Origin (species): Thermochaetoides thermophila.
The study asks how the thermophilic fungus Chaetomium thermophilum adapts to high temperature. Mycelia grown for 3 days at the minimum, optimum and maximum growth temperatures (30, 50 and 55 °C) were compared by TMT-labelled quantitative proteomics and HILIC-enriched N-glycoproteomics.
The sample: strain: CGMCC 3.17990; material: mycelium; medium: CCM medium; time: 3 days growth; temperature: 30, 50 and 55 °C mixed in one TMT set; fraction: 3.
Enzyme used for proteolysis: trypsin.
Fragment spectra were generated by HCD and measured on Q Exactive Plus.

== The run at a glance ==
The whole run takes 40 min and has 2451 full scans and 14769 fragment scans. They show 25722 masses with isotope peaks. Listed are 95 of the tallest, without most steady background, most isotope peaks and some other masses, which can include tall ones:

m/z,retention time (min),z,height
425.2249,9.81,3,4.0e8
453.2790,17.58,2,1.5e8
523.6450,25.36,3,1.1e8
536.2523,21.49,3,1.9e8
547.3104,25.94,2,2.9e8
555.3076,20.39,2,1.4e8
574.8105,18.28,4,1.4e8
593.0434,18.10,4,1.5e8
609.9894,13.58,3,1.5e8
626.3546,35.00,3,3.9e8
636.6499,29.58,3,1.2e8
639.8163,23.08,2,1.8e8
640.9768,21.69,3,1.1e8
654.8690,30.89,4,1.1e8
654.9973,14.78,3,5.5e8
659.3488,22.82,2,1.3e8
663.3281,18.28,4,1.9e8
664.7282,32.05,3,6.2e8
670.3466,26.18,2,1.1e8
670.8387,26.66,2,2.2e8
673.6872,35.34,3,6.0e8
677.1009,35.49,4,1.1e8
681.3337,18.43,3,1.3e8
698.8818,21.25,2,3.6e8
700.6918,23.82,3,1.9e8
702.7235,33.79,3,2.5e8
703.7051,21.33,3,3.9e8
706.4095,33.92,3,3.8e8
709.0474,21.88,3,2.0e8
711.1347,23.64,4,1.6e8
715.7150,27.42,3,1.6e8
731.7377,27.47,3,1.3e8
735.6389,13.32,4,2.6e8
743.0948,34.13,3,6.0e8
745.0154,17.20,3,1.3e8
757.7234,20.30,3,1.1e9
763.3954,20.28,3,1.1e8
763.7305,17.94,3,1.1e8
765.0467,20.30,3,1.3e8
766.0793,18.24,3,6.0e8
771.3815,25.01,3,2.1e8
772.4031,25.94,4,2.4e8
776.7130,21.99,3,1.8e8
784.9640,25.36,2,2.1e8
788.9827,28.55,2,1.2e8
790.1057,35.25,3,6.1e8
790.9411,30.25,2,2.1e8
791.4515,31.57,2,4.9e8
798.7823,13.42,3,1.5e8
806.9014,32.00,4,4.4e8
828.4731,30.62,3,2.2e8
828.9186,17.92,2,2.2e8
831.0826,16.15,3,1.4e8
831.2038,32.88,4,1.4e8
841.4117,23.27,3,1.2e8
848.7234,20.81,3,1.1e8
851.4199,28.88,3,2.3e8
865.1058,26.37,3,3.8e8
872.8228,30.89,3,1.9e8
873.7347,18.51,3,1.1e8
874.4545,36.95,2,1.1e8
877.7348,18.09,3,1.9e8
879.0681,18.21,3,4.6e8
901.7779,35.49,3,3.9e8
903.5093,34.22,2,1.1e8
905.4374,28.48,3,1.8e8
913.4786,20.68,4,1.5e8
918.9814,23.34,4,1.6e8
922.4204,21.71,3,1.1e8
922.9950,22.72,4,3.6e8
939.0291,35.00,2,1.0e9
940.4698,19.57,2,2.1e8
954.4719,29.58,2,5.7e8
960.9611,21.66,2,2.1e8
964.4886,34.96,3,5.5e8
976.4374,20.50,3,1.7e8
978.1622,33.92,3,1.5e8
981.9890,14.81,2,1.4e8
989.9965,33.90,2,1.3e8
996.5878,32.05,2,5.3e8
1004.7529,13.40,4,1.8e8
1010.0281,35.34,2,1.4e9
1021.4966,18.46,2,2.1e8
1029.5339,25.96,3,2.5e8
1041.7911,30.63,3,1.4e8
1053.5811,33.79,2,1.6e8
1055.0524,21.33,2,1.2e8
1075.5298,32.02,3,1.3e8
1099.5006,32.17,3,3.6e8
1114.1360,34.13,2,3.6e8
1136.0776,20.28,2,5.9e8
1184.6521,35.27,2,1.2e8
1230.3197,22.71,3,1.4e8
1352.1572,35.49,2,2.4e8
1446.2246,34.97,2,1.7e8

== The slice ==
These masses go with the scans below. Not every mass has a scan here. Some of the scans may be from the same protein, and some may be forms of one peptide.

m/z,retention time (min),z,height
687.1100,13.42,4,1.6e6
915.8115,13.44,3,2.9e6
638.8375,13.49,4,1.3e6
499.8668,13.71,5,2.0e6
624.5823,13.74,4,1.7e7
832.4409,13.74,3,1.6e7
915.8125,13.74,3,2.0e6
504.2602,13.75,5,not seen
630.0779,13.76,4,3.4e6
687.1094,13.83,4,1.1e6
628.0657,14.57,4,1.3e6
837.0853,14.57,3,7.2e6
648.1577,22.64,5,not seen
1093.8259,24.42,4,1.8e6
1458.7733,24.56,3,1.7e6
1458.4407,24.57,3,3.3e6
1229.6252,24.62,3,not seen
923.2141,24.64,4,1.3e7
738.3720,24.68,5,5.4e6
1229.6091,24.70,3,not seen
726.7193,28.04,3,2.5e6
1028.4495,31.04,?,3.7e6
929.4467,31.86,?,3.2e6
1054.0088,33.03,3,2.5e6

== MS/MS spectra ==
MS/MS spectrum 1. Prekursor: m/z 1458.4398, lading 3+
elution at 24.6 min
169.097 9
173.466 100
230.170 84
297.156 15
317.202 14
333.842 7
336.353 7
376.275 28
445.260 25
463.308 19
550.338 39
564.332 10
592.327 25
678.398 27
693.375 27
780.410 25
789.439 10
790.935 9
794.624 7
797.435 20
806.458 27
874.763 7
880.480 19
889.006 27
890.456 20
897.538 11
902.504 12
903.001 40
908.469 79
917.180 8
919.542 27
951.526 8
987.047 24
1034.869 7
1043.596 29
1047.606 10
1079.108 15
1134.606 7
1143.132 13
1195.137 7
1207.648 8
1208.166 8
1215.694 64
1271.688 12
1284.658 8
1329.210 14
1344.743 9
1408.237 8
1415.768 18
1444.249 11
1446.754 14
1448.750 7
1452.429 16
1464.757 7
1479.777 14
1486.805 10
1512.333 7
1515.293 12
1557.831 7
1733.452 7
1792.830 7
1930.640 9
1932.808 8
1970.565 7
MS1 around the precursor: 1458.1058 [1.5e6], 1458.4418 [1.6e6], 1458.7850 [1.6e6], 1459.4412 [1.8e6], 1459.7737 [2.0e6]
Top hit: [+229.1629]-SQFTSQPQTVNK[+229.1629]PALAQEQDSAAAAEPAQLQQSSK[+229.1629] at M+1 (fairly high)
Protein: Uncharacterized protein (CTHT_0011520, G0S0W9, Chaetomium thermophilum)
Fragment assignments:
376.28 y_1
463.31 y_2
550.34 y_3
678.40 y_4
806.46 y_5
919.54 y_6
1047.61 y_7
1215.69 y_9
1344.74 y_10
1415.77 y_11
1486.81 y_12
1557.83 y_13
1284.66 y_23(2+)
317.20 b_1
445.26 b_2
592.33 b_3
693.38 b_4
780.41 b_5
908.47 b_6
903.00 b_12(2+)
951.53 b_13(2+)
987.05 b_14(2+)
1043.60 b_15(2+)
1079.11 b_16(2+)
1143.13 b_17(2+)
1207.65 b_18(2+)
1271.69 b_19(2+)
1329.21 b_20(2+)
1408.24 b_22(2+)
789.44 y_5-NH3
902.50 y_6-NH3
890.46 b_6-H2O
564.33 a_3
1452.43 prec-NH3(3+)
169.10 int PA
297.16 int PAQ
897.54 int PQTVNK[+229.1629]
230.17 tag ion

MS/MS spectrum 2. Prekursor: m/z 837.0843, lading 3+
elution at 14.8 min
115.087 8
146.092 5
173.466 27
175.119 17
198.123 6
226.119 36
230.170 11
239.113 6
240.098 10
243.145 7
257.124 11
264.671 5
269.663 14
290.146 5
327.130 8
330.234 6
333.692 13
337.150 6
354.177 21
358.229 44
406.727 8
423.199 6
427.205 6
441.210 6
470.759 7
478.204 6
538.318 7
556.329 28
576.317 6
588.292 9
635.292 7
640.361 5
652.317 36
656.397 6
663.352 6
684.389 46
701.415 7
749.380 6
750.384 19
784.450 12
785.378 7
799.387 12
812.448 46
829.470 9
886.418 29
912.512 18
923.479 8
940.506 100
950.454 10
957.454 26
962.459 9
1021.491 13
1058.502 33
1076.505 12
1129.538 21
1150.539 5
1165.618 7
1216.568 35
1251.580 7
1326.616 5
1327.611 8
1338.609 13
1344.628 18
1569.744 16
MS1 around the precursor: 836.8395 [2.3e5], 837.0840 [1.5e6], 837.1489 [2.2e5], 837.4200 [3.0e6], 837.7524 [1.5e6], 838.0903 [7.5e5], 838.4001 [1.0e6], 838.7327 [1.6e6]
Top hit: [+229.1629]-QPTQQQPQQSATASFPQHDR (high)
Protein: Uncharacterized protein (CTHT_0011520, G0S0W9, Chaetomium thermophilum)
Fragment assignments:
175.12 y_1
290.15 y_2
427.21 y_3
652.32 y_5
799.39 y_6
886.42 y_7
957.45 y_8
1058.50 y_9
1129.54 y_10
1216.57 y_11
1344.63 y_12
1569.74 y_14
785.38 y_14(2+)
1076.51 y_19(2+)
358.23 b_1
556.33 b_3
684.39 b_4
812.45 b_5
940.51 b_6
1165.62 b_8
635.29 y_5-NH3
1326.62 y_12-H2O
1327.61 y_12-NH3
538.32 b_3-H2O
923.48 b_6-NH3
330.23 a_1
656.40 a_4
784.45 a_5
912.51 a_6
198.12 int QP-CO
226.12 int QP
257.12 int QQ
354.18 int QQP
441.21 int PQQS
478.20 int PQHD
230.17 tag ion

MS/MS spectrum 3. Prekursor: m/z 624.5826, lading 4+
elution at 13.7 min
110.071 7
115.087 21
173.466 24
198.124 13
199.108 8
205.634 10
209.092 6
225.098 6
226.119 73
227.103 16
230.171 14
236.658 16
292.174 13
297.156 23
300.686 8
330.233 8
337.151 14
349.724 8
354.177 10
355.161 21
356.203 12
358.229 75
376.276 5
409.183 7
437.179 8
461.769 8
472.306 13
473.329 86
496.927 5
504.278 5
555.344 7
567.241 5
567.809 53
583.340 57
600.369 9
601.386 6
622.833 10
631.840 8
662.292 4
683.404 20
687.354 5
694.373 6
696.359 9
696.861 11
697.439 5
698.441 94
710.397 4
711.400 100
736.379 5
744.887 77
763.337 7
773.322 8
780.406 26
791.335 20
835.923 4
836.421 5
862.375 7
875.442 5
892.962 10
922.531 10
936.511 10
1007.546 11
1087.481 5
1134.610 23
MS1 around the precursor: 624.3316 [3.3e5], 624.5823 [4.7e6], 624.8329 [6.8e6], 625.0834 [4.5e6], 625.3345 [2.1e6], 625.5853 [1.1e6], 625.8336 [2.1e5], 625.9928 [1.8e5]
Top hit: [+229.1629]-QPQQPQAPEQPDSHPQPK[+229.1629] (high)
Protein: Uncharacterized protein (CTHT_0011520, G0S0W9, Chaetomium thermophilum)
Fragment assignments:
376.28 y_1
473.33 y_2
601.39 y_3
698.44 y_4
349.72 y_4(2+)
922.53 y_6
461.77 y_6(2+)
1134.61 y_8
567.81 y_8(2+)
631.84 y_9(2+)
696.36 y_10(2+)
744.89 y_11(2+)
496.93 y_11(3+)
780.41 y_12(2+)
892.96 y_14(2+)
358.23 b_1
583.34 b_3
711.40 b_4
936.51 b_6
1007.55 b_7
622.83 y_9-H2O(2+)
687.35 y_10-H2O(2+)
736.38 y_11-NH3(2+)
835.92 y_13-NH3(2+)
694.37 b_4-NH3
330.23 a_1
555.34 a_3
683.40 a_4
198.12 int PQ-CO
199.11 int PE-CO
209.09 int PE-H2O
225.10 int SH
226.12 int PQ
227.10 int PE
297.16 int PQA
337.15 int PEQ-H2O
354.18 int PQQ
355.16 int PEQ
437.18 int PDSH
567.24 int PEQPD
662.29 int PDSHPQ
110.07 H immonium
230.17 tag ion
696.86 y_10(2+)+i
836.42 y_13-NH3(2+)+i

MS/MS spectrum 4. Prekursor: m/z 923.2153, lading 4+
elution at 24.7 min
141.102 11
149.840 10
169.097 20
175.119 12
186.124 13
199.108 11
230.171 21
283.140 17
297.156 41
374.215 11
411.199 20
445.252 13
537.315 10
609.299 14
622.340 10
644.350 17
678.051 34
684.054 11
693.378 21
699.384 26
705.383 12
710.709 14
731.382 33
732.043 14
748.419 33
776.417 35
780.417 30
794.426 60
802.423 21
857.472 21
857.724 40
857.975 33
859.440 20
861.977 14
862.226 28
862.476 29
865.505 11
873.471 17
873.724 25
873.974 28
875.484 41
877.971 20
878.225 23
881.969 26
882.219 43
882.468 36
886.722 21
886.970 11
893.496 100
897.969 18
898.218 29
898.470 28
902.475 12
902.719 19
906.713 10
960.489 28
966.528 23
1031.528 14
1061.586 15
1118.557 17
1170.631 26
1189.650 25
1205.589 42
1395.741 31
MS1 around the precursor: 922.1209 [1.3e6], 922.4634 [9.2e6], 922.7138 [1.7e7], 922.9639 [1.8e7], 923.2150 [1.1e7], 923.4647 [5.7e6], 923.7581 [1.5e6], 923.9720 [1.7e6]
Top hit: [+229.1629]-YQTATVPAQPTPGQQPTMQNISSATQSAQAAQR at M+3 (low); [+229.1629]-YQTATVPAQPTPGQQPTMQN[+0.9840]ISSATQSAQAAQR at M+2 (very low); [+229.1629]-YQTATVPAQPTPGQ[+0.9840]QPTMQNISSATQSAQAAQR at M+2 (very low); [+229.1629]-YQTATVPAQPTPGQQ[+0.9840]PTMQNISSATQSAQAAQR at M+2 (very low)
Protein: Uncharacterized protein (CTHT_0011520, G0S0W9, Chaetomium thermophilum)
Fragment assignments, assuming the first:
175.12 y_1
374.22 y_3
445.25 y_4
644.35 y_6
731.38 y_7
859.44 y_8
960.49 y_9
1031.53 y_10
1118.56 y_11
1205.59 y_12
622.34 b_3
693.38 b_4
794.43 b_5
893.50 b_6
1061.59 b_8
1189.65 b_9
776.42 b_5-H2O
875.48 b_6-H2O
865.51 a_6
283.14 int PGQ
297.16 int PAQ
411.20 int PGQQ
609.30 int PTPGQQ
230.17 tag ion

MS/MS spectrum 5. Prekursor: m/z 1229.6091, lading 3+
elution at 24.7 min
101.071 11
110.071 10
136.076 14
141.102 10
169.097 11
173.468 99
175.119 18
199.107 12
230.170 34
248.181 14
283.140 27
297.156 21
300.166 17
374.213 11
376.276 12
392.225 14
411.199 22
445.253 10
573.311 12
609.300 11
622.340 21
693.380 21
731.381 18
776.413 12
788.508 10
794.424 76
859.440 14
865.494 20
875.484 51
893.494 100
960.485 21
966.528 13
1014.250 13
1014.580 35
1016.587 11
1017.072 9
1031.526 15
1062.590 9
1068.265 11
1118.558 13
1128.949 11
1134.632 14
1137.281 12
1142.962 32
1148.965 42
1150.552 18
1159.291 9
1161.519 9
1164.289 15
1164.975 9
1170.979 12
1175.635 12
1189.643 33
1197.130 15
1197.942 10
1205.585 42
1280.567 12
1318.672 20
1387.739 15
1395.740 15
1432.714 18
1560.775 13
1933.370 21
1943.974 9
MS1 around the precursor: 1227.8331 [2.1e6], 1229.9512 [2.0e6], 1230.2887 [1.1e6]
Top hit: [+229.1629]-YQTATVPAQPTPGQQPTMQNISSATQSAQAAQR (fairly high)
Protein: Uncharacterized protein (CTHT_0011520, G0S0W9, Chaetomium thermophilum)
Fragment assignments:
175.12 y_1
374.21 y_3
445.25 y_4
573.31 y_5
731.38 y_7
859.44 y_8
960.49 y_9
1031.53 y_10
1118.56 y_11
1205.59 y_12
1318.67 y_13
1432.71 y_14
1560.78 y_15
1150.55 y_22(2+)
622.34 b_3
693.38 b_4
794.42 b_5
893.49 b_6
1189.64 b_9
1387.74 b_11
776.41 b_5-H2O
875.48 b_6-H2O
865.49 a_6
141.10 int PA-CO
169.10 int PA
199.11 int PT
283.14 int PGQ
297.16 int PAQ
411.20 int PGQQ
609.30 int PTPGQQ
101.07 Q immonium
136.08 Y immonium
230.17 tag ion

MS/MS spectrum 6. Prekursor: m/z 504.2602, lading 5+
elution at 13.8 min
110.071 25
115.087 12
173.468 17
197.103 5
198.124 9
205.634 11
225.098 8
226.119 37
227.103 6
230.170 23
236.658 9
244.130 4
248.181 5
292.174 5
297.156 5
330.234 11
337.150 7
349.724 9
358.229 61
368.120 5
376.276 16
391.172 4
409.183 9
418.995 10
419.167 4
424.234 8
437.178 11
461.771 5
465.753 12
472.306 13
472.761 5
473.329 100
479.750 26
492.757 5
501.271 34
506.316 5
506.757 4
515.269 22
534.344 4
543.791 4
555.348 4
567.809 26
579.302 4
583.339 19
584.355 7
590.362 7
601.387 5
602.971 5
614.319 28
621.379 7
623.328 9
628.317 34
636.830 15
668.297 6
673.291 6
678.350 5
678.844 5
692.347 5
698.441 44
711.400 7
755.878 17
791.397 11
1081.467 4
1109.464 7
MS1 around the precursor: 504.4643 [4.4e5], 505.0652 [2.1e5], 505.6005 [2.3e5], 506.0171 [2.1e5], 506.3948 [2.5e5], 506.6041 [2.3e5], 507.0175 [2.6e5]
Relative to scan 3, this peptide measures about 21.96 Da heavier. Shared peaks include scan 3's b_4, y_1, y_2, y_3, y_4, y_4(2+), y_6(2+) and y_8(2+). Moved by the same mass, divided by the ion's charge: scan 3's y_11(2+) to 755.88, y_12(2+) to 791.40.
Top hit: [+229.1629]-QPQQPQAPEQPDSHPQPK[+229.1629] plus a sodium ion in place of a proton (+21.982 Da), site not determined (fairly high)
Protein: Uncharacterized protein (CTHT_0011520, G0S0W9, Chaetomium thermophilum)
Fragment assignments:
376.28 y_1
473.33 y_2
601.39 y_3
698.44 y_4
349.72 y_4(2+)
461.77 y_6(2+)
567.81 y_8(2+)
755.88 y_11(2+)
791.40 y_12(2+)
602.97 y_14(3+)
358.23 b_1
583.34 b_3
711.40 b_4
623.33 y_9-NH3(2+)
330.23 a_1
555.35 a_3
197.10 int SH-CO
198.12 int PQ-CO
225.10 int SH
226.12 int PQ
297.16 int PQA
437.18 int PDSH
673.29 int PQAPE[+21.9819]Q
110.07 H immonium
230.17 tag ion

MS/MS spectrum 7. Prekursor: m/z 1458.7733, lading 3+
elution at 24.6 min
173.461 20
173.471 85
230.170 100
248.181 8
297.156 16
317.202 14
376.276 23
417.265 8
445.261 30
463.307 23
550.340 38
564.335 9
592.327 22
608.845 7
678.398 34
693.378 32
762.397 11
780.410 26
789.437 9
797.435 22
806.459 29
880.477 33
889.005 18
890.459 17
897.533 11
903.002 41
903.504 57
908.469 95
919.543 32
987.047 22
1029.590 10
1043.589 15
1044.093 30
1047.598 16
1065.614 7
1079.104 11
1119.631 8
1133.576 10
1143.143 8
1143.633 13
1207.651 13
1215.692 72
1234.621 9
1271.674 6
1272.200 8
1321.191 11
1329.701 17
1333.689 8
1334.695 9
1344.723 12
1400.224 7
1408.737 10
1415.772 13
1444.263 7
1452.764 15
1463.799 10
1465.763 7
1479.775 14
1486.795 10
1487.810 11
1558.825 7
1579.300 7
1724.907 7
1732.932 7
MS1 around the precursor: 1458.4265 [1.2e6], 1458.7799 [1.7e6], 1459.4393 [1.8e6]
Top hit: [+229.1629]-SQFTSQPQTVNK[+229.1629]PALAQEQDSAAAAEPAQLQQSSK[+229.1629] at M+2 (low); [+229.1629]-SQFTSQPQTVNK[+229.1629]PALAQEQ[+0.9840]DSAAAAEPAQLQQSSK[+229.1629] at M+1 (very low); [+229.1629]-SQFTSQPQTVNK[+229.1629]PALAQ[+0.9840]EQDSAAAAEPAQLQQSSK[+229.1629] at M+1 (very low)
Protein: Uncharacterized protein (CTHT_0011520, G0S0W9, Chaetomium thermophilum)
Fragment assignments, assuming the first:
376.28 y_1
463.31 y_2
550.34 y_3
678.40 y_4
806.46 y_5
919.54 y_6
1047.60 y_7
1215.69 y_9
1344.72 y_10
1415.77 y_11
1486.80 y_12
1732.93 y_29(2+)
317.20 b_1
445.26 b_2
592.33 b_3
693.38 b_4
780.41 b_5
908.47 b_6
1133.58 b_8
1234.62 b_9
1333.69 b_10
903.00 b_12(2+)
987.05 b_14(2+)
1043.59 b_15(2+)
1079.10 b_16(2+)
1143.14 b_17(2+)
1207.65 b_18(2+)
1271.67 b_19(2+)
1579.30 b_26(2+)
789.44 y_5-NH3
1029.59 y_7-H2O
762.40 b_5-H2O
890.46 b_6-H2O
417.27 a_2
564.34 a_3
880.48 a_6
297.16 int PAQ
897.53 int PQTVNK[+229.1629]
230.17 tag ion
903.50 b_12(2+)+i
1044.09 b_15(2+)+i
1334.70 b_10+i
1487.81 y_12+i

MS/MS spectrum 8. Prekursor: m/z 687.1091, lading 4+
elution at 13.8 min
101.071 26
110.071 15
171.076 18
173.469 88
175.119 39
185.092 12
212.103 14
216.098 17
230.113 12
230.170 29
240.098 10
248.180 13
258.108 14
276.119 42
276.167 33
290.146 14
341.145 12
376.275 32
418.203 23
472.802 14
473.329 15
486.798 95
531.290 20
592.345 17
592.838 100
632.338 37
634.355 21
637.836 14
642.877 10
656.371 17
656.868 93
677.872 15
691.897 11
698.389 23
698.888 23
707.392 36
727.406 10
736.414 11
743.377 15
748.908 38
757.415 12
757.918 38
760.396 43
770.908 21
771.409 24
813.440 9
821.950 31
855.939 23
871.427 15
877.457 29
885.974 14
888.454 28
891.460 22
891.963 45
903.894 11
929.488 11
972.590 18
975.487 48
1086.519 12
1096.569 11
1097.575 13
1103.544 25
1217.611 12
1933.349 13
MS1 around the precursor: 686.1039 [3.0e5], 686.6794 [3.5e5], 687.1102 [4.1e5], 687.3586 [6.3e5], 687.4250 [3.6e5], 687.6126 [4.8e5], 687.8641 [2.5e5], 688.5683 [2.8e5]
Top hit: [+229.1629]-QK[+229.1629]QEPN[+0.9840]QTTQQSQQTLQDR (medium); [+229.1629]-QK[+229.1629]QEPNQ[+0.9840]TTQQSQQTLQDR (very low)
Protein: Uncharacterized protein (CTHT_0011520, G0S0W9, Chaetomium thermophilum)
Fragment assignments, assuming the first:
175.12 y_1
290.15 y_2
418.20 y_3
531.29 y_4
632.34 y_5
760.40 y_6
888.45 y_7
975.49 y_8
1103.54 y_9
972.59 b_4
486.80 b_4(2+)
592.84 b_6(2+)
656.87 b_7(2+)
707.39 b_8(2+)
757.92 b_9(2+)
821.95 b_10(2+)
885.97 b_11(2+)
929.49 b_12(2+)
871.43 y_7-NH3
1086.52 y_9-NH3
698.39 b_8-H2O(2+)
748.91 b_9-H2O(2+)
877.46 b_11-NH3(2+)
212.10 int QT-H2O
216.10 int QS
230.11 int QT
240.10 int QE-H2O
258.11 int QE
341.15 int PN[+0.9840]Q
101.07 Q immonium
230.17 tag ion
698.89 b_8-H2O(2+)+i

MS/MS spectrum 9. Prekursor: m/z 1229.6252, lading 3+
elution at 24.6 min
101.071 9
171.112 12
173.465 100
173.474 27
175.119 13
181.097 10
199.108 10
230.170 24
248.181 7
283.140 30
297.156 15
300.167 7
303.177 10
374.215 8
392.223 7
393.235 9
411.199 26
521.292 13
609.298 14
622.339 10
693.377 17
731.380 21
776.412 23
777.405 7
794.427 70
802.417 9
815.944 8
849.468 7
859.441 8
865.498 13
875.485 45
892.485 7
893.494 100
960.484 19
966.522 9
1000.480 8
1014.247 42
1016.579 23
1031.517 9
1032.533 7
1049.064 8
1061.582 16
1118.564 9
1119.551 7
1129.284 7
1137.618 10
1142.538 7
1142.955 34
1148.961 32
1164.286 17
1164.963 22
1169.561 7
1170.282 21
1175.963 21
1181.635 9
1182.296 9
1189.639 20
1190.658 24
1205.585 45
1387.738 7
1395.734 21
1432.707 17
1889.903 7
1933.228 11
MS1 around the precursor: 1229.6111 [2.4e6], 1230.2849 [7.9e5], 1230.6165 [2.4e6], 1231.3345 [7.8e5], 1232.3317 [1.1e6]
The same precursor as scan 5 and at about the same time. Shared peaks include that scan's y_3, y_7, y_8, y_9, y_10, y_11, y_12 and y_14.
Top hit: [+229.1629]-YQTATVPAQPTPGQQPTMQNISSATQSAQAAQR (high)
Protein: Uncharacterized protein (CTHT_0011520, G0S0W9, Chaetomium thermophilum)
Fragment assignments:
175.12 y_1
303.18 y_2
374.22 y_3
731.38 y_7
859.44 y_8
960.48 y_9
1031.52 y_10
1118.56 y_11
1205.59 y_12
1432.71 y_14
1889.90 y_18
393.24 b_1
521.29 b_2
622.34 b_3
693.38 b_4
794.43 b_5
893.49 b_6
1061.58 b_8
1189.64 b_9
1387.74 b_11
1000.48 y_19-H2O(2+)
776.41 b_5-H2O
777.41 b_5-NH3
875.49 b_6-H2O
865.50 a_6
171.11 int PT-CO
181.10 int PT-H2O
199.11 int PT
283.14 int PGQ
297.16 int PAQ
411.20 int PGQQ
609.30 int PTPGQQ
101.07 Q immonium
230.17 tag ion

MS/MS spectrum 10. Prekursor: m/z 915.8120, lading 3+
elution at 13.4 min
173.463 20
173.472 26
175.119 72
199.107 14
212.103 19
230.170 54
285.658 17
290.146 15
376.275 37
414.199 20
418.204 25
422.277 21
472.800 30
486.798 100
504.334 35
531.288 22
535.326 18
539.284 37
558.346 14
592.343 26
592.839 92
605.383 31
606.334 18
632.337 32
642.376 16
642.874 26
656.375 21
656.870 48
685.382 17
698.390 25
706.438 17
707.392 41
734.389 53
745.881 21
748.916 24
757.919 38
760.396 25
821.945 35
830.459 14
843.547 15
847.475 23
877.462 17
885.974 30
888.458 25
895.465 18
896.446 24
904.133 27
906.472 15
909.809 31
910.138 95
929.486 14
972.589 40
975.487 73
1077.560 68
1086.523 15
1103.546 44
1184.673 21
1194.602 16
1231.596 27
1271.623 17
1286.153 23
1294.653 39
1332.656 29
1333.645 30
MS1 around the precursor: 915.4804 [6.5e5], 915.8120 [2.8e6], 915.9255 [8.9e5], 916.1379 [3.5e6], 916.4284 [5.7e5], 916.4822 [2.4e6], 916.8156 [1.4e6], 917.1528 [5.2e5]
Top hit: [+229.1629]-QK[+229.1629]QEPN[+0.9840]QTTQQSQQTLQDR (high)
Protein: Uncharacterized protein (CTHT_0011520, G0S0W9, Chaetomium thermophilum)
Fragment assignments:
175.12 y_1
290.15 y_2
418.20 y_3
531.29 y_4
632.34 y_5
760.40 y_6
888.46 y_7
975.49 y_8
1103.55 y_9
1231.60 y_10
1332.66 y_11
1194.60 y_18(2+)
843.55 b_3
422.28 b_3(2+)
972.59 b_4
486.80 b_4(2+)
535.33 b_5(2+)
1184.67 b_6
592.84 b_6(2+)
656.87 b_7(2+)
707.39 b_8(2+)
757.92 b_9(2+)
821.95 b_10(2+)
885.97 b_11(2+)
929.49 b_12(2+)
1286.15 b_18(2+)
1086.52 y_9-NH3
698.39 b_8-H2O(2+)
748.92 b_9-H2O(2+)
877.46 b_11-NH3(2+)
909.81 prec-H2O(3+)
910.14 prec-NH3(3+)
230.17 tag ion

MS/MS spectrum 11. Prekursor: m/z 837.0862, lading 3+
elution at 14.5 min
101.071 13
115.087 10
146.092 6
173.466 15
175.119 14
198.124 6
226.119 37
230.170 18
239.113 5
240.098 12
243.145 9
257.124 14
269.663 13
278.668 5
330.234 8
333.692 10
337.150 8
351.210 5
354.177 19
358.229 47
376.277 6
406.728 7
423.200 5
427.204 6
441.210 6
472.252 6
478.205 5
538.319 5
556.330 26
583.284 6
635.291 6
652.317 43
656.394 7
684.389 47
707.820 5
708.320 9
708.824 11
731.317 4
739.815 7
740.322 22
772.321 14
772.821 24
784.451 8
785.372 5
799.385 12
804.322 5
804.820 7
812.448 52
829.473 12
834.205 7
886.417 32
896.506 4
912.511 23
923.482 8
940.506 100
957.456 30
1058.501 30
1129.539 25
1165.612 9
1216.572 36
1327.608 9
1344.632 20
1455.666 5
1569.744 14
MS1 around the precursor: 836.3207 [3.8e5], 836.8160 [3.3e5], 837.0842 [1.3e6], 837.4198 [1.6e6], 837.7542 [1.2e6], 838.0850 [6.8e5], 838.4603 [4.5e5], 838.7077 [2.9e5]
Same precursor as scan 2 and at about the same time. Recurring here: that scan's y_7, y_8, y_9, y_10, y_11, y_12, y_14 and y_14(2+).
Top hit: [+229.1629]-QPTQQQPQQSATASFPQHDR (high)
Protein: Uncharacterized protein (CTHT_0011520, G0S0W9, Chaetomium thermophilum)
Fragment assignments:
175.12 y_1
427.20 y_3
652.32 y_5
799.39 y_6
886.42 y_7
957.46 y_8
1058.50 y_9
1129.54 y_10
1216.57 y_11
1344.63 y_12
1569.74 y_14
785.37 y_14(2+)
358.23 b_1
556.33 b_3
684.39 b_4
812.45 b_5
940.51 b_6
1165.61 b_8
635.29 y_5-NH3
1327.61 y_12-NH3
1455.67 y_13-NH3
538.32 b_3-H2O
923.48 b_6-NH3
330.23 a_1
656.39 a_4
784.45 a_5
912.51 a_6
198.12 int QP-CO
226.12 int QP
257.12 int QQ
354.18 int QQP
441.21 int PQQS
478.21 int PQHD
583.28 int PTQQQ
101.07 Q immonium
230.17 tag ion

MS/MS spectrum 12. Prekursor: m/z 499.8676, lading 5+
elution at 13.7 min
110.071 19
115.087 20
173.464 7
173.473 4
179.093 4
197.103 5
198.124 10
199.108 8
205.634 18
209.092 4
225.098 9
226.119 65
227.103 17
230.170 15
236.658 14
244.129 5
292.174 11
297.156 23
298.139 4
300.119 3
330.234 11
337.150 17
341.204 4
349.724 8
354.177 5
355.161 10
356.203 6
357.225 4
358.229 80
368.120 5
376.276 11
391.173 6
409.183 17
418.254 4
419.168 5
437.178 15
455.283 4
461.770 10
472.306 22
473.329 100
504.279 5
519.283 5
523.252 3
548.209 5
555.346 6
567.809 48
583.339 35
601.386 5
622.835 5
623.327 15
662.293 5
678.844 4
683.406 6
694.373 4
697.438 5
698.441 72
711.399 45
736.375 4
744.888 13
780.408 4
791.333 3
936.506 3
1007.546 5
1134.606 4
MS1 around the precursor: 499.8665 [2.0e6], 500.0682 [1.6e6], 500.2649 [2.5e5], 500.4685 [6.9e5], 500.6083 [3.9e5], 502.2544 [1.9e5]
Same neutral mass as scan 3, in a different charge state and at about the same time. The peaks in common include scan 3's y_3, y_4, y_4(2+), y_6(2+), y_8, y_8(2+), y_11(2+) and y_12(2+).
Top hit: [+229.1629]-QPQQPQAPEQPDSHPQPK[+229.1629] (high)
Protein: Uncharacterized protein (CTHT_0011520, G0S0W9, Chaetomium thermophilum)
Fragment assignments:
376.28 y_1
473.33 y_2
601.39 y_3
698.44 y_4
349.72 y_4(2+)
418.25 y_5(2+)
461.77 y_6(2+)
519.28 y_7(2+)
1134.61 y_8
567.81 y_8(2+)
744.89 y_11(2+)
780.41 y_12(2+)
358.23 b_1
455.28 b_2
583.34 b_3
711.40 b_4
936.51 b_6
1007.55 b_7
622.84 y_9-H2O(2+)
623.33 y_9-NH3(2+)
736.38 y_11-NH3(2+)
694.37 b_4-NH3
330.23 a_1
555.35 a_3
683.41 a_4
197.10 int SH-CO
198.12 int PQ-CO
199.11 int PE-CO
209.09 int PE-H2O
225.10 int SH
226.12 int PQ
227.10 int PE
297.16 int PQA
298.14 int APE
300.12 int PDS
337.15 int PEQ-H2O
354.18 int PQQ
355.16 int PEQ
437.18 int PDSH
523.25 int PQAPE
662.29 int PDSHPQ
110.07 H immonium
230.17 tag ion

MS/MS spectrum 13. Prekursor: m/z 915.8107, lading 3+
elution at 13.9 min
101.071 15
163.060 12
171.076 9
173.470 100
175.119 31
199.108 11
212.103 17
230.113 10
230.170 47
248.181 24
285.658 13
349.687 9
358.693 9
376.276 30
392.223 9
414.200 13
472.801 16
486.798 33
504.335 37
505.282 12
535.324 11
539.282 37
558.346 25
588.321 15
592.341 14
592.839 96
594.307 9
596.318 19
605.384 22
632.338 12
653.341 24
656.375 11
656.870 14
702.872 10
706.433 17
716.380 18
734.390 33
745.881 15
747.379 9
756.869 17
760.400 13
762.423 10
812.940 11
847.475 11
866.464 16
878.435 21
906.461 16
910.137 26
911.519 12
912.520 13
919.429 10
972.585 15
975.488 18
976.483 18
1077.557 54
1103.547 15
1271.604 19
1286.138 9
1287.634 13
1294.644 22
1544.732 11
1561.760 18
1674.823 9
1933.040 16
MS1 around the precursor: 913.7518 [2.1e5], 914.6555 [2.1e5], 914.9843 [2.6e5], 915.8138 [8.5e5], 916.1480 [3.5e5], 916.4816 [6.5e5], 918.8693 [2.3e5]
Same precursor as scan 10 and at about the same time. The peaks in common include that scan's b_5(2+), b_6(2+), b_7(2+), y_1, y_5, y_6, y_8 and y_9.
Top hit: [+229.1629]-QK[+229.1629]QEPN[+0.9840]QTTQQSQQTLQDR (medium); [+229.1629]-QK[+229.1629]QEPNQTTQQSQQTLQDR at M+1 (very low)
Protein: Uncharacterized protein (CTHT_0011520, G0S0W9, Chaetomium thermophilum), if the peptide is right
Fragment assignments, assuming the first:
175.12 y_1
632.34 y_5
760.40 y_6
975.49 y_8
1103.55 y_9
1561.76 y_13
972.59 b_4
486.80 b_4(2+)
535.32 b_5(2+)
592.84 b_6(2+)
656.87 b_7(2+)
1544.73 y_13-NH3
812.94 b_10-H2O(2+)
910.14 prec-NH3(3+)
101.07 Q immonium
230.17 tag ion
976.48 y_8+i

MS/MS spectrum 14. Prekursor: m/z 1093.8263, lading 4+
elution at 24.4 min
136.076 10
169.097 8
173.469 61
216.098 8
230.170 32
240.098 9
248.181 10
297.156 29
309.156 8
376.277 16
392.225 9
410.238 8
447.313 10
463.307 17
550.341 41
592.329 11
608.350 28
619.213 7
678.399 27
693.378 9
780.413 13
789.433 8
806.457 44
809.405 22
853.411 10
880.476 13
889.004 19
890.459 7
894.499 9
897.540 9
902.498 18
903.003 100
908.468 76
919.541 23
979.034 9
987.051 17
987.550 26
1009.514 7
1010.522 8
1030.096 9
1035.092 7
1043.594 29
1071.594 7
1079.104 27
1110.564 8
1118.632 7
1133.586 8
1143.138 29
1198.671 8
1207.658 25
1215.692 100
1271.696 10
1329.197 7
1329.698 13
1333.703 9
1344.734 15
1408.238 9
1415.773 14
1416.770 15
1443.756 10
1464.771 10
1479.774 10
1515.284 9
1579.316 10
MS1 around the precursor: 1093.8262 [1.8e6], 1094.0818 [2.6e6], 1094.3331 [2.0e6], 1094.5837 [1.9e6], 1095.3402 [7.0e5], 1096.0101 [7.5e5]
Top hit: [+229.1629]-SQFTSQPQTVNK[+229.1629]PALAQEQDSAAAAEPAQLQQSSK[+229.1629] (high)
Protein: Uncharacterized protein (CTHT_0011520, G0S0W9, Chaetomium thermophilum)
Fragment assignments:
376.28 y_1
463.31 y_2
550.34 y_3
678.40 y_4
806.46 y_5
919.54 y_6
1118.63 y_8
1215.69 y_9
608.35 y_9(2+)
1344.73 y_10
1415.77 y_11
592.33 b_3
693.38 b_4
780.41 b_5
908.47 b_6
1133.59 b_8
1333.70 b_10
903.00 b_12(2+)
987.05 b_14(2+)
1043.59 b_15(2+)
1079.10 b_16(2+)
1143.14 b_17(2+)
1207.66 b_18(2+)
1271.70 b_19(2+)
1329.20 b_20(2+)
1408.24 b_22(2+)
1443.76 b_23(2+)
1579.32 b_26(2+)
789.43 y_5-NH3
1198.67 y_9-NH3
890.46 b_6-H2O
880.48 a_6
169.10 int PA
216.10 int SQ
297.16 int PAQ
410.24 int PAQL
897.54 int PQTVNK[+229.1629]
230.17 tag ion
987.55 b_14(2+)+i
1329.70 b_20(2+)+i
1416.77 y_11+i

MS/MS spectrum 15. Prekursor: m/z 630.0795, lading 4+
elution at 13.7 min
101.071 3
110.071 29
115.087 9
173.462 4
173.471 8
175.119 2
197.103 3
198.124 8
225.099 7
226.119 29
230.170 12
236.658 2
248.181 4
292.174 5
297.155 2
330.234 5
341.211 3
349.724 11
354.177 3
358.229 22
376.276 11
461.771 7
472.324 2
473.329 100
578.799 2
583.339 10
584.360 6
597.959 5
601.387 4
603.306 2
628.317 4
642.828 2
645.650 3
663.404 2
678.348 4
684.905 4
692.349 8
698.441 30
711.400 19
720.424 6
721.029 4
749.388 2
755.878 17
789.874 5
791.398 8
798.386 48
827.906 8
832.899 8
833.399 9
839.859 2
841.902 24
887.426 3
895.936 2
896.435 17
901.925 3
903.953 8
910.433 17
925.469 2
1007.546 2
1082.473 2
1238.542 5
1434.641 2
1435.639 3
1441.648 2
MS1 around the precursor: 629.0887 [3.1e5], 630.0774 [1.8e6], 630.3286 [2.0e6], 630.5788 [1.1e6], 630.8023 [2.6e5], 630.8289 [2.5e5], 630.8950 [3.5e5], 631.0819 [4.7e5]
Same neutral mass and time as scan 6, whose b_4, y_2, y_3, y_4, y_4(2+), y_6(2+), y_11(2+) and y_12(2+) are here too. So it is probably the same peptide, although on its own this scan gives no match.
Top hit: unidentified

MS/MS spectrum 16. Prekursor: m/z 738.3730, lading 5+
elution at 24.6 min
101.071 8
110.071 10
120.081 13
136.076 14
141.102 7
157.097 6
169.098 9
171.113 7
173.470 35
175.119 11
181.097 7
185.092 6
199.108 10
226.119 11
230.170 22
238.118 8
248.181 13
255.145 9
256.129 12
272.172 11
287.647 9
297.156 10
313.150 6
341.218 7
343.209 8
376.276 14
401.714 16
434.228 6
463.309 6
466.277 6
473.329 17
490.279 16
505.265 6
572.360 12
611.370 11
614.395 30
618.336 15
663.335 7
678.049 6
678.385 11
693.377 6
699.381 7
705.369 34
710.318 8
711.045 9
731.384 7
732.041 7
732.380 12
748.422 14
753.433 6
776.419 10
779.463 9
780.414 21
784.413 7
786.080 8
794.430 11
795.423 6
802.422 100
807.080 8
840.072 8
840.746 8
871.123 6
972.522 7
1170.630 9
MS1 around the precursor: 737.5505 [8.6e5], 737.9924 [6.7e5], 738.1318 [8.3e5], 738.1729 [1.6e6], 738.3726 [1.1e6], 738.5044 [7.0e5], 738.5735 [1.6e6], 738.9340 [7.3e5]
Top hit: [+229.1629]-YQTATVPAQPTPGQQPTMQNISSATQSAQAAQR at M+1 (very low); [+229.1629]-M[+15.9949]YSESYGGVNVEEFARRLWGDVYFNPK[+229.1629] (very low); [+229.1629]-YQTATVPAQPTPGQQPTMQN[+0.9840]ISSATQSAQAAQR (very low)
Protein: Uncharacterized protein (CTHT_0011520, G0S0W9, Chaetomium thermophilum), if the peptide is right
Fragment assignments, assuming the first:
175.12 y_1
731.38 y_7
693.38 b_4
794.43 b_5
776.42 b_5-H2O
972.52 b_7-H2O
101.07 Q immonium
136.08 Y immonium
230.17 tag ion

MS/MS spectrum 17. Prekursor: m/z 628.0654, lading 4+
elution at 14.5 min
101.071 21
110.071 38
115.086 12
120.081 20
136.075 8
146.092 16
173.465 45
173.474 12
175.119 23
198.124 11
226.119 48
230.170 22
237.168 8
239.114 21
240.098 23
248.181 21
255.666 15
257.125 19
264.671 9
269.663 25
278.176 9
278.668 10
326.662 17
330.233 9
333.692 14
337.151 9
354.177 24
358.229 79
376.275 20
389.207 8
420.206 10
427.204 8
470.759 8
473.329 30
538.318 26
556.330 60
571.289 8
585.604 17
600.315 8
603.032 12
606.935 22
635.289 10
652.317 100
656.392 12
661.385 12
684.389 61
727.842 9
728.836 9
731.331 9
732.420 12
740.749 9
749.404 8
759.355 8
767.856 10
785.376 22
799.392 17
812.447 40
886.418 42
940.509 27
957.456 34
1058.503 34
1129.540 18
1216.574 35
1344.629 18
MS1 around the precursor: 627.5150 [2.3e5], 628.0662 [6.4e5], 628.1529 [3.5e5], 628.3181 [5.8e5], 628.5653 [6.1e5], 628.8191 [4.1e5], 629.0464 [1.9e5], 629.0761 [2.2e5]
The same neutral mass as scan 2, in a different charge state and at about the same time. Shared peaks include that scan's y_6, y_7, y_8, y_9, y_10, y_11, y_12 and y_14(2+).
Top hit: [+229.1629]-QPTQQQPQQSATASFPQHDR (high)
Protein: Uncharacterized protein (CTHT_0011520, G0S0W9, Chaetomium thermophilum)
Fragment assignments:
175.12 y_1
427.20 y_3
652.32 y_5
326.66 y_5(2+)
799.39 y_6
886.42 y_7
957.46 y_8
1058.50 y_9
1129.54 y_10
1216.57 y_11
1344.63 y_12
785.38 y_14(2+)
358.23 b_1
556.33 b_3
684.39 b_4
812.45 b_5
940.51 b_6
635.29 y_5-NH3
727.84 y_13-H2O(2+)
538.32 b_3-H2O
330.23 a_1
656.39 a_4
198.12 int QP-CO
226.12 int QP
257.13 int QQ
354.18 int QQP
101.07 Q immonium
110.07 H immonium
120.08 F immonium
230.17 tag ion

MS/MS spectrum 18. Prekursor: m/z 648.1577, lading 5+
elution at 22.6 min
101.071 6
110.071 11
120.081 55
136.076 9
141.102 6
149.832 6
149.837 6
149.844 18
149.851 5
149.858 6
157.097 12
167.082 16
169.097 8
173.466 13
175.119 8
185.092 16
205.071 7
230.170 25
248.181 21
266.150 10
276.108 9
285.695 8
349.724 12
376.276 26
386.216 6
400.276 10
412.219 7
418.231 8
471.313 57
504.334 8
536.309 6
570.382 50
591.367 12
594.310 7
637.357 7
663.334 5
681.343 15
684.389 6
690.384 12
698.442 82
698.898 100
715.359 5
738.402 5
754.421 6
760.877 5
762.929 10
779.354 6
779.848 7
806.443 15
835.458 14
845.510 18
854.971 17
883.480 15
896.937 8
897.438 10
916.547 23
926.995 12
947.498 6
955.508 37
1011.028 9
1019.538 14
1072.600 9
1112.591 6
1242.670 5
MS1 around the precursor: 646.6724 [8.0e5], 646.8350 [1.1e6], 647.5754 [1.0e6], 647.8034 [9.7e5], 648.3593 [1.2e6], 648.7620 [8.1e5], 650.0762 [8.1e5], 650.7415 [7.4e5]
Top hit: [+229.1629]-AVAVQFAPSVQGSGPSQPARPQQQSQK[+229.1629] (high)
Protein: Uncharacterized protein (CTHT_0011520, G0S0W9, Chaetomium thermophilum)
Fragment assignments:
376.28 y_1
504.33 y_2
591.37 y_3
1072.60 y_7
698.90 y_10(2+)
762.93 y_11(2+)
806.44 y_12(2+)
854.97 y_13(2+)
883.48 y_14(2+)
927.00 y_15(2+)
955.51 y_16(2+)
1019.54 y_17(2+)
1112.59 y_19(2+)
400.28 b_2
471.31 b_3
570.38 b_4
698.44 b_5
845.51 b_6
916.55 b_7
690.38 y_10-NH3(2+)
1011.03 y_17-NH3(2+)
141.10 int AP-CO
157.10 int PS-CO
167.08 int PS-H2O
169.10 int AP
185.09 int PS
412.22 int PSVQ
101.07 Q immonium
120.08 F immonium
230.17 tag ion

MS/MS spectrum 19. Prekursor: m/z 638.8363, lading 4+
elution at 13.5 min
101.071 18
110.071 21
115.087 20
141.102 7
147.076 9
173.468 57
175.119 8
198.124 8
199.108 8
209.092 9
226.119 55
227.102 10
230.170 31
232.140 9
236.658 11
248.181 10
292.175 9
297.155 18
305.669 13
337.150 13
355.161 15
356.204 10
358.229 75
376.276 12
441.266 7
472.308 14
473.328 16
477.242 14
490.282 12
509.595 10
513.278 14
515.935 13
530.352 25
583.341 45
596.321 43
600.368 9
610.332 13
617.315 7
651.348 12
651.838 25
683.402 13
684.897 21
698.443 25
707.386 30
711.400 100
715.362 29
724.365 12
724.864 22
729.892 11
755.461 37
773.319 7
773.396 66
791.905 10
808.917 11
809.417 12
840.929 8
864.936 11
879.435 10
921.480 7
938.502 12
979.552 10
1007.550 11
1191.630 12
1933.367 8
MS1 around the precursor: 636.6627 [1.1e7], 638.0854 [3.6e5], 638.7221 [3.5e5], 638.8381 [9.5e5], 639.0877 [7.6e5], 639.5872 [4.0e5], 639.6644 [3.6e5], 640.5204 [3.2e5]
Relative to scan 12, this peptide measures about 57.01 Da heavier. Shared peaks include scan 12's b_1, b_3, b_4, b_7, y_1, y_2 and y_4. Shifted by that mass, divided by the ion's charge: that scan's y_6(2+) to 490.28, y_8 to 1191.63, y_8(2+) to 596.32, y_11(2+) to 773.40, y_12(2+) to 808.92.
Top hit: [+229.1629]-QPQQPQAPEQPDSH[+57.0215]PQPK[+229.1629] (low)
Protein: Uncharacterized protein (CTHT_0011520, G0S0W9, Chaetomium thermophilum), if the peptide is right
Fragment assignments:
376.28 y_1
473.33 y_2
698.44 y_4
979.55 y_6
490.28 y_6(2+)
1191.63 y_8
596.32 y_8(2+)
724.86 y_10(2+)
773.40 y_11(2+)
515.94 y_11(3+)
808.92 y_12(2+)
921.48 y_14(2+)
358.23 b_1
583.34 b_3
711.40 b_4
1007.55 b_7
651.35 y_9-H2O(2+)
651.84 y_9-NH3(2+)
683.40 a_4
198.12 int PQ-CO
199.11 int PE-CO
209.09 int PE-H2O
226.12 int PQ
227.10 int PE
297.16 int PQA
337.15 int PEQ-H2O
355.16 int PEQ
101.07 Q immonium
110.07 H immonium
230.17 tag ion
809.42 y_12(2+)+i

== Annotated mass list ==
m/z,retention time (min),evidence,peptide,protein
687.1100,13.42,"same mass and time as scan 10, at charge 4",[+229.1629]-QK[+229.1629]QEPN[+0.9840]QTTQQSQQTLQDR,Uncharacterized protein (G0S0W9)
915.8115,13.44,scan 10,[+229.1629]-QK[+229.1629]QEPN[+0.9840]QTTQQSQQTLQDR,Uncharacterized protein (G0S0W9)
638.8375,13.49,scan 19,[+229.1629]-QPQQPQAPEQPDSH[+57.0215]PQPK[+229.1629] (uncertain),"Uncharacterized protein (G0S0W9), if the peptide is right"
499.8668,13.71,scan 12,[+229.1629]-QPQQPQAPEQPDSHPQPK[+229.1629],Uncharacterized protein (G0S0W9)
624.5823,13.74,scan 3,[+229.1629]-QPQQPQAPEQPDSHPQPK[+229.1629],Uncharacterized protein (G0S0W9)
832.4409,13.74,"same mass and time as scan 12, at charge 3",[+229.1629]-QPQQPQAPEQPDSHPQPK[+229.1629],Uncharacterized protein (G0S0W9)
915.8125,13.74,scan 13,[+229.1629]-QK[+229.1629]QEPN[+0.9840]QTTQQSQQTLQDR (uncertain),"Uncharacterized protein (G0S0W9), if the peptide is right"
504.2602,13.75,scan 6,[+229.1629]-QPQQPQAPEQPDSHPQPK[+229.1629] + a sodium ion in place of a proton (+21.982 Da) (site open),Uncharacterized protein (G0S0W9)
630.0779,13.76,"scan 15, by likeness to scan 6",[+229.1629]-QPQQPQAPEQPDSHPQPK[+229.1629] with a sodium ion in place of a proton (+21.982 Da) (unlocalised),Uncharacterized protein (G0S0W9)
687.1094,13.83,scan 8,[+229.1629]-QK[+229.1629]QEPN[+0.9840]QTTQQSQQTLQDR (site uncertain),Uncharacterized protein (G0S0W9)
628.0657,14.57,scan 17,[+229.1629]-QPTQQQPQQSATASFPQHDR,Uncharacterized protein (G0S0W9)
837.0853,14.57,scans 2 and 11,[+229.1629]-QPTQQQPQQSATASFPQHDR,Uncharacterized protein (G0S0W9)
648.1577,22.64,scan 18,[+229.1629]-AVAVQFAPSVQGSGPSQPARPQQQSQK[+229.1629],Uncharacterized protein (G0S0W9)
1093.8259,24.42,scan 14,[+229.1629]-SQFTSQPQTVNK[+229.1629]PALAQEQDSAAAAEPAQLQQSSK[+229.1629],Uncharacterized protein (G0S0W9)
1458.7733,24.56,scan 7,[+229.1629]-SQFTSQPQTVNK[+229.1629]PALAQEQDSAAAAEPAQLQQSSK[+229.1629] at M+2 (uncertain),Uncharacterized protein (G0S0W9)
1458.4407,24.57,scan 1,[+229.1629]-SQFTSQPQTVNK[+229.1629]PALAQEQDSAAAAEPAQLQQSSK[+229.1629] at M+1,Uncharacterized protein (G0S0W9)
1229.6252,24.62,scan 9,[+229.1629]-YQTATVPAQPTPGQQPTMQNISSATQSAQAAQR,Uncharacterized protein (G0S0W9)
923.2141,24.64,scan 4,[+229.1629]-YQTATVPAQPTPGQQPTMQNISSATQSAQAAQR at M+3 (uncertain),Uncharacterized protein (G0S0W9)
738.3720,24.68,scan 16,[+229.1629]-YQTATVPAQPTPGQQPTMQNISSATQSAQAAQR at M+1 (only a guess),"Uncharacterized protein (G0S0W9), if the peptide is right"
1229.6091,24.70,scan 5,[+229.1629]-YQTATVPAQPTPGQQPTMQNISSATQSAQAAQR,Uncharacterized protein (G0S0W9)
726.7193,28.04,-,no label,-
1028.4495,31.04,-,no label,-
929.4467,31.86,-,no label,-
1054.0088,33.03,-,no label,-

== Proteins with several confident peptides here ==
- Scans 1, 2, 3, 4, 5, 6, 7, 8, 9, 10, 11, 12, 14, 17 and 18: 6 peptides of Uncharacterized protein (CTHT_0011520, G0S0W9, Chaetomium thermophilum). These scans cover residues 357-375, 683-700, 983-1017 and 1308-1387 of its 1990 residues. Scans 13, 16 and 19 may belong here too.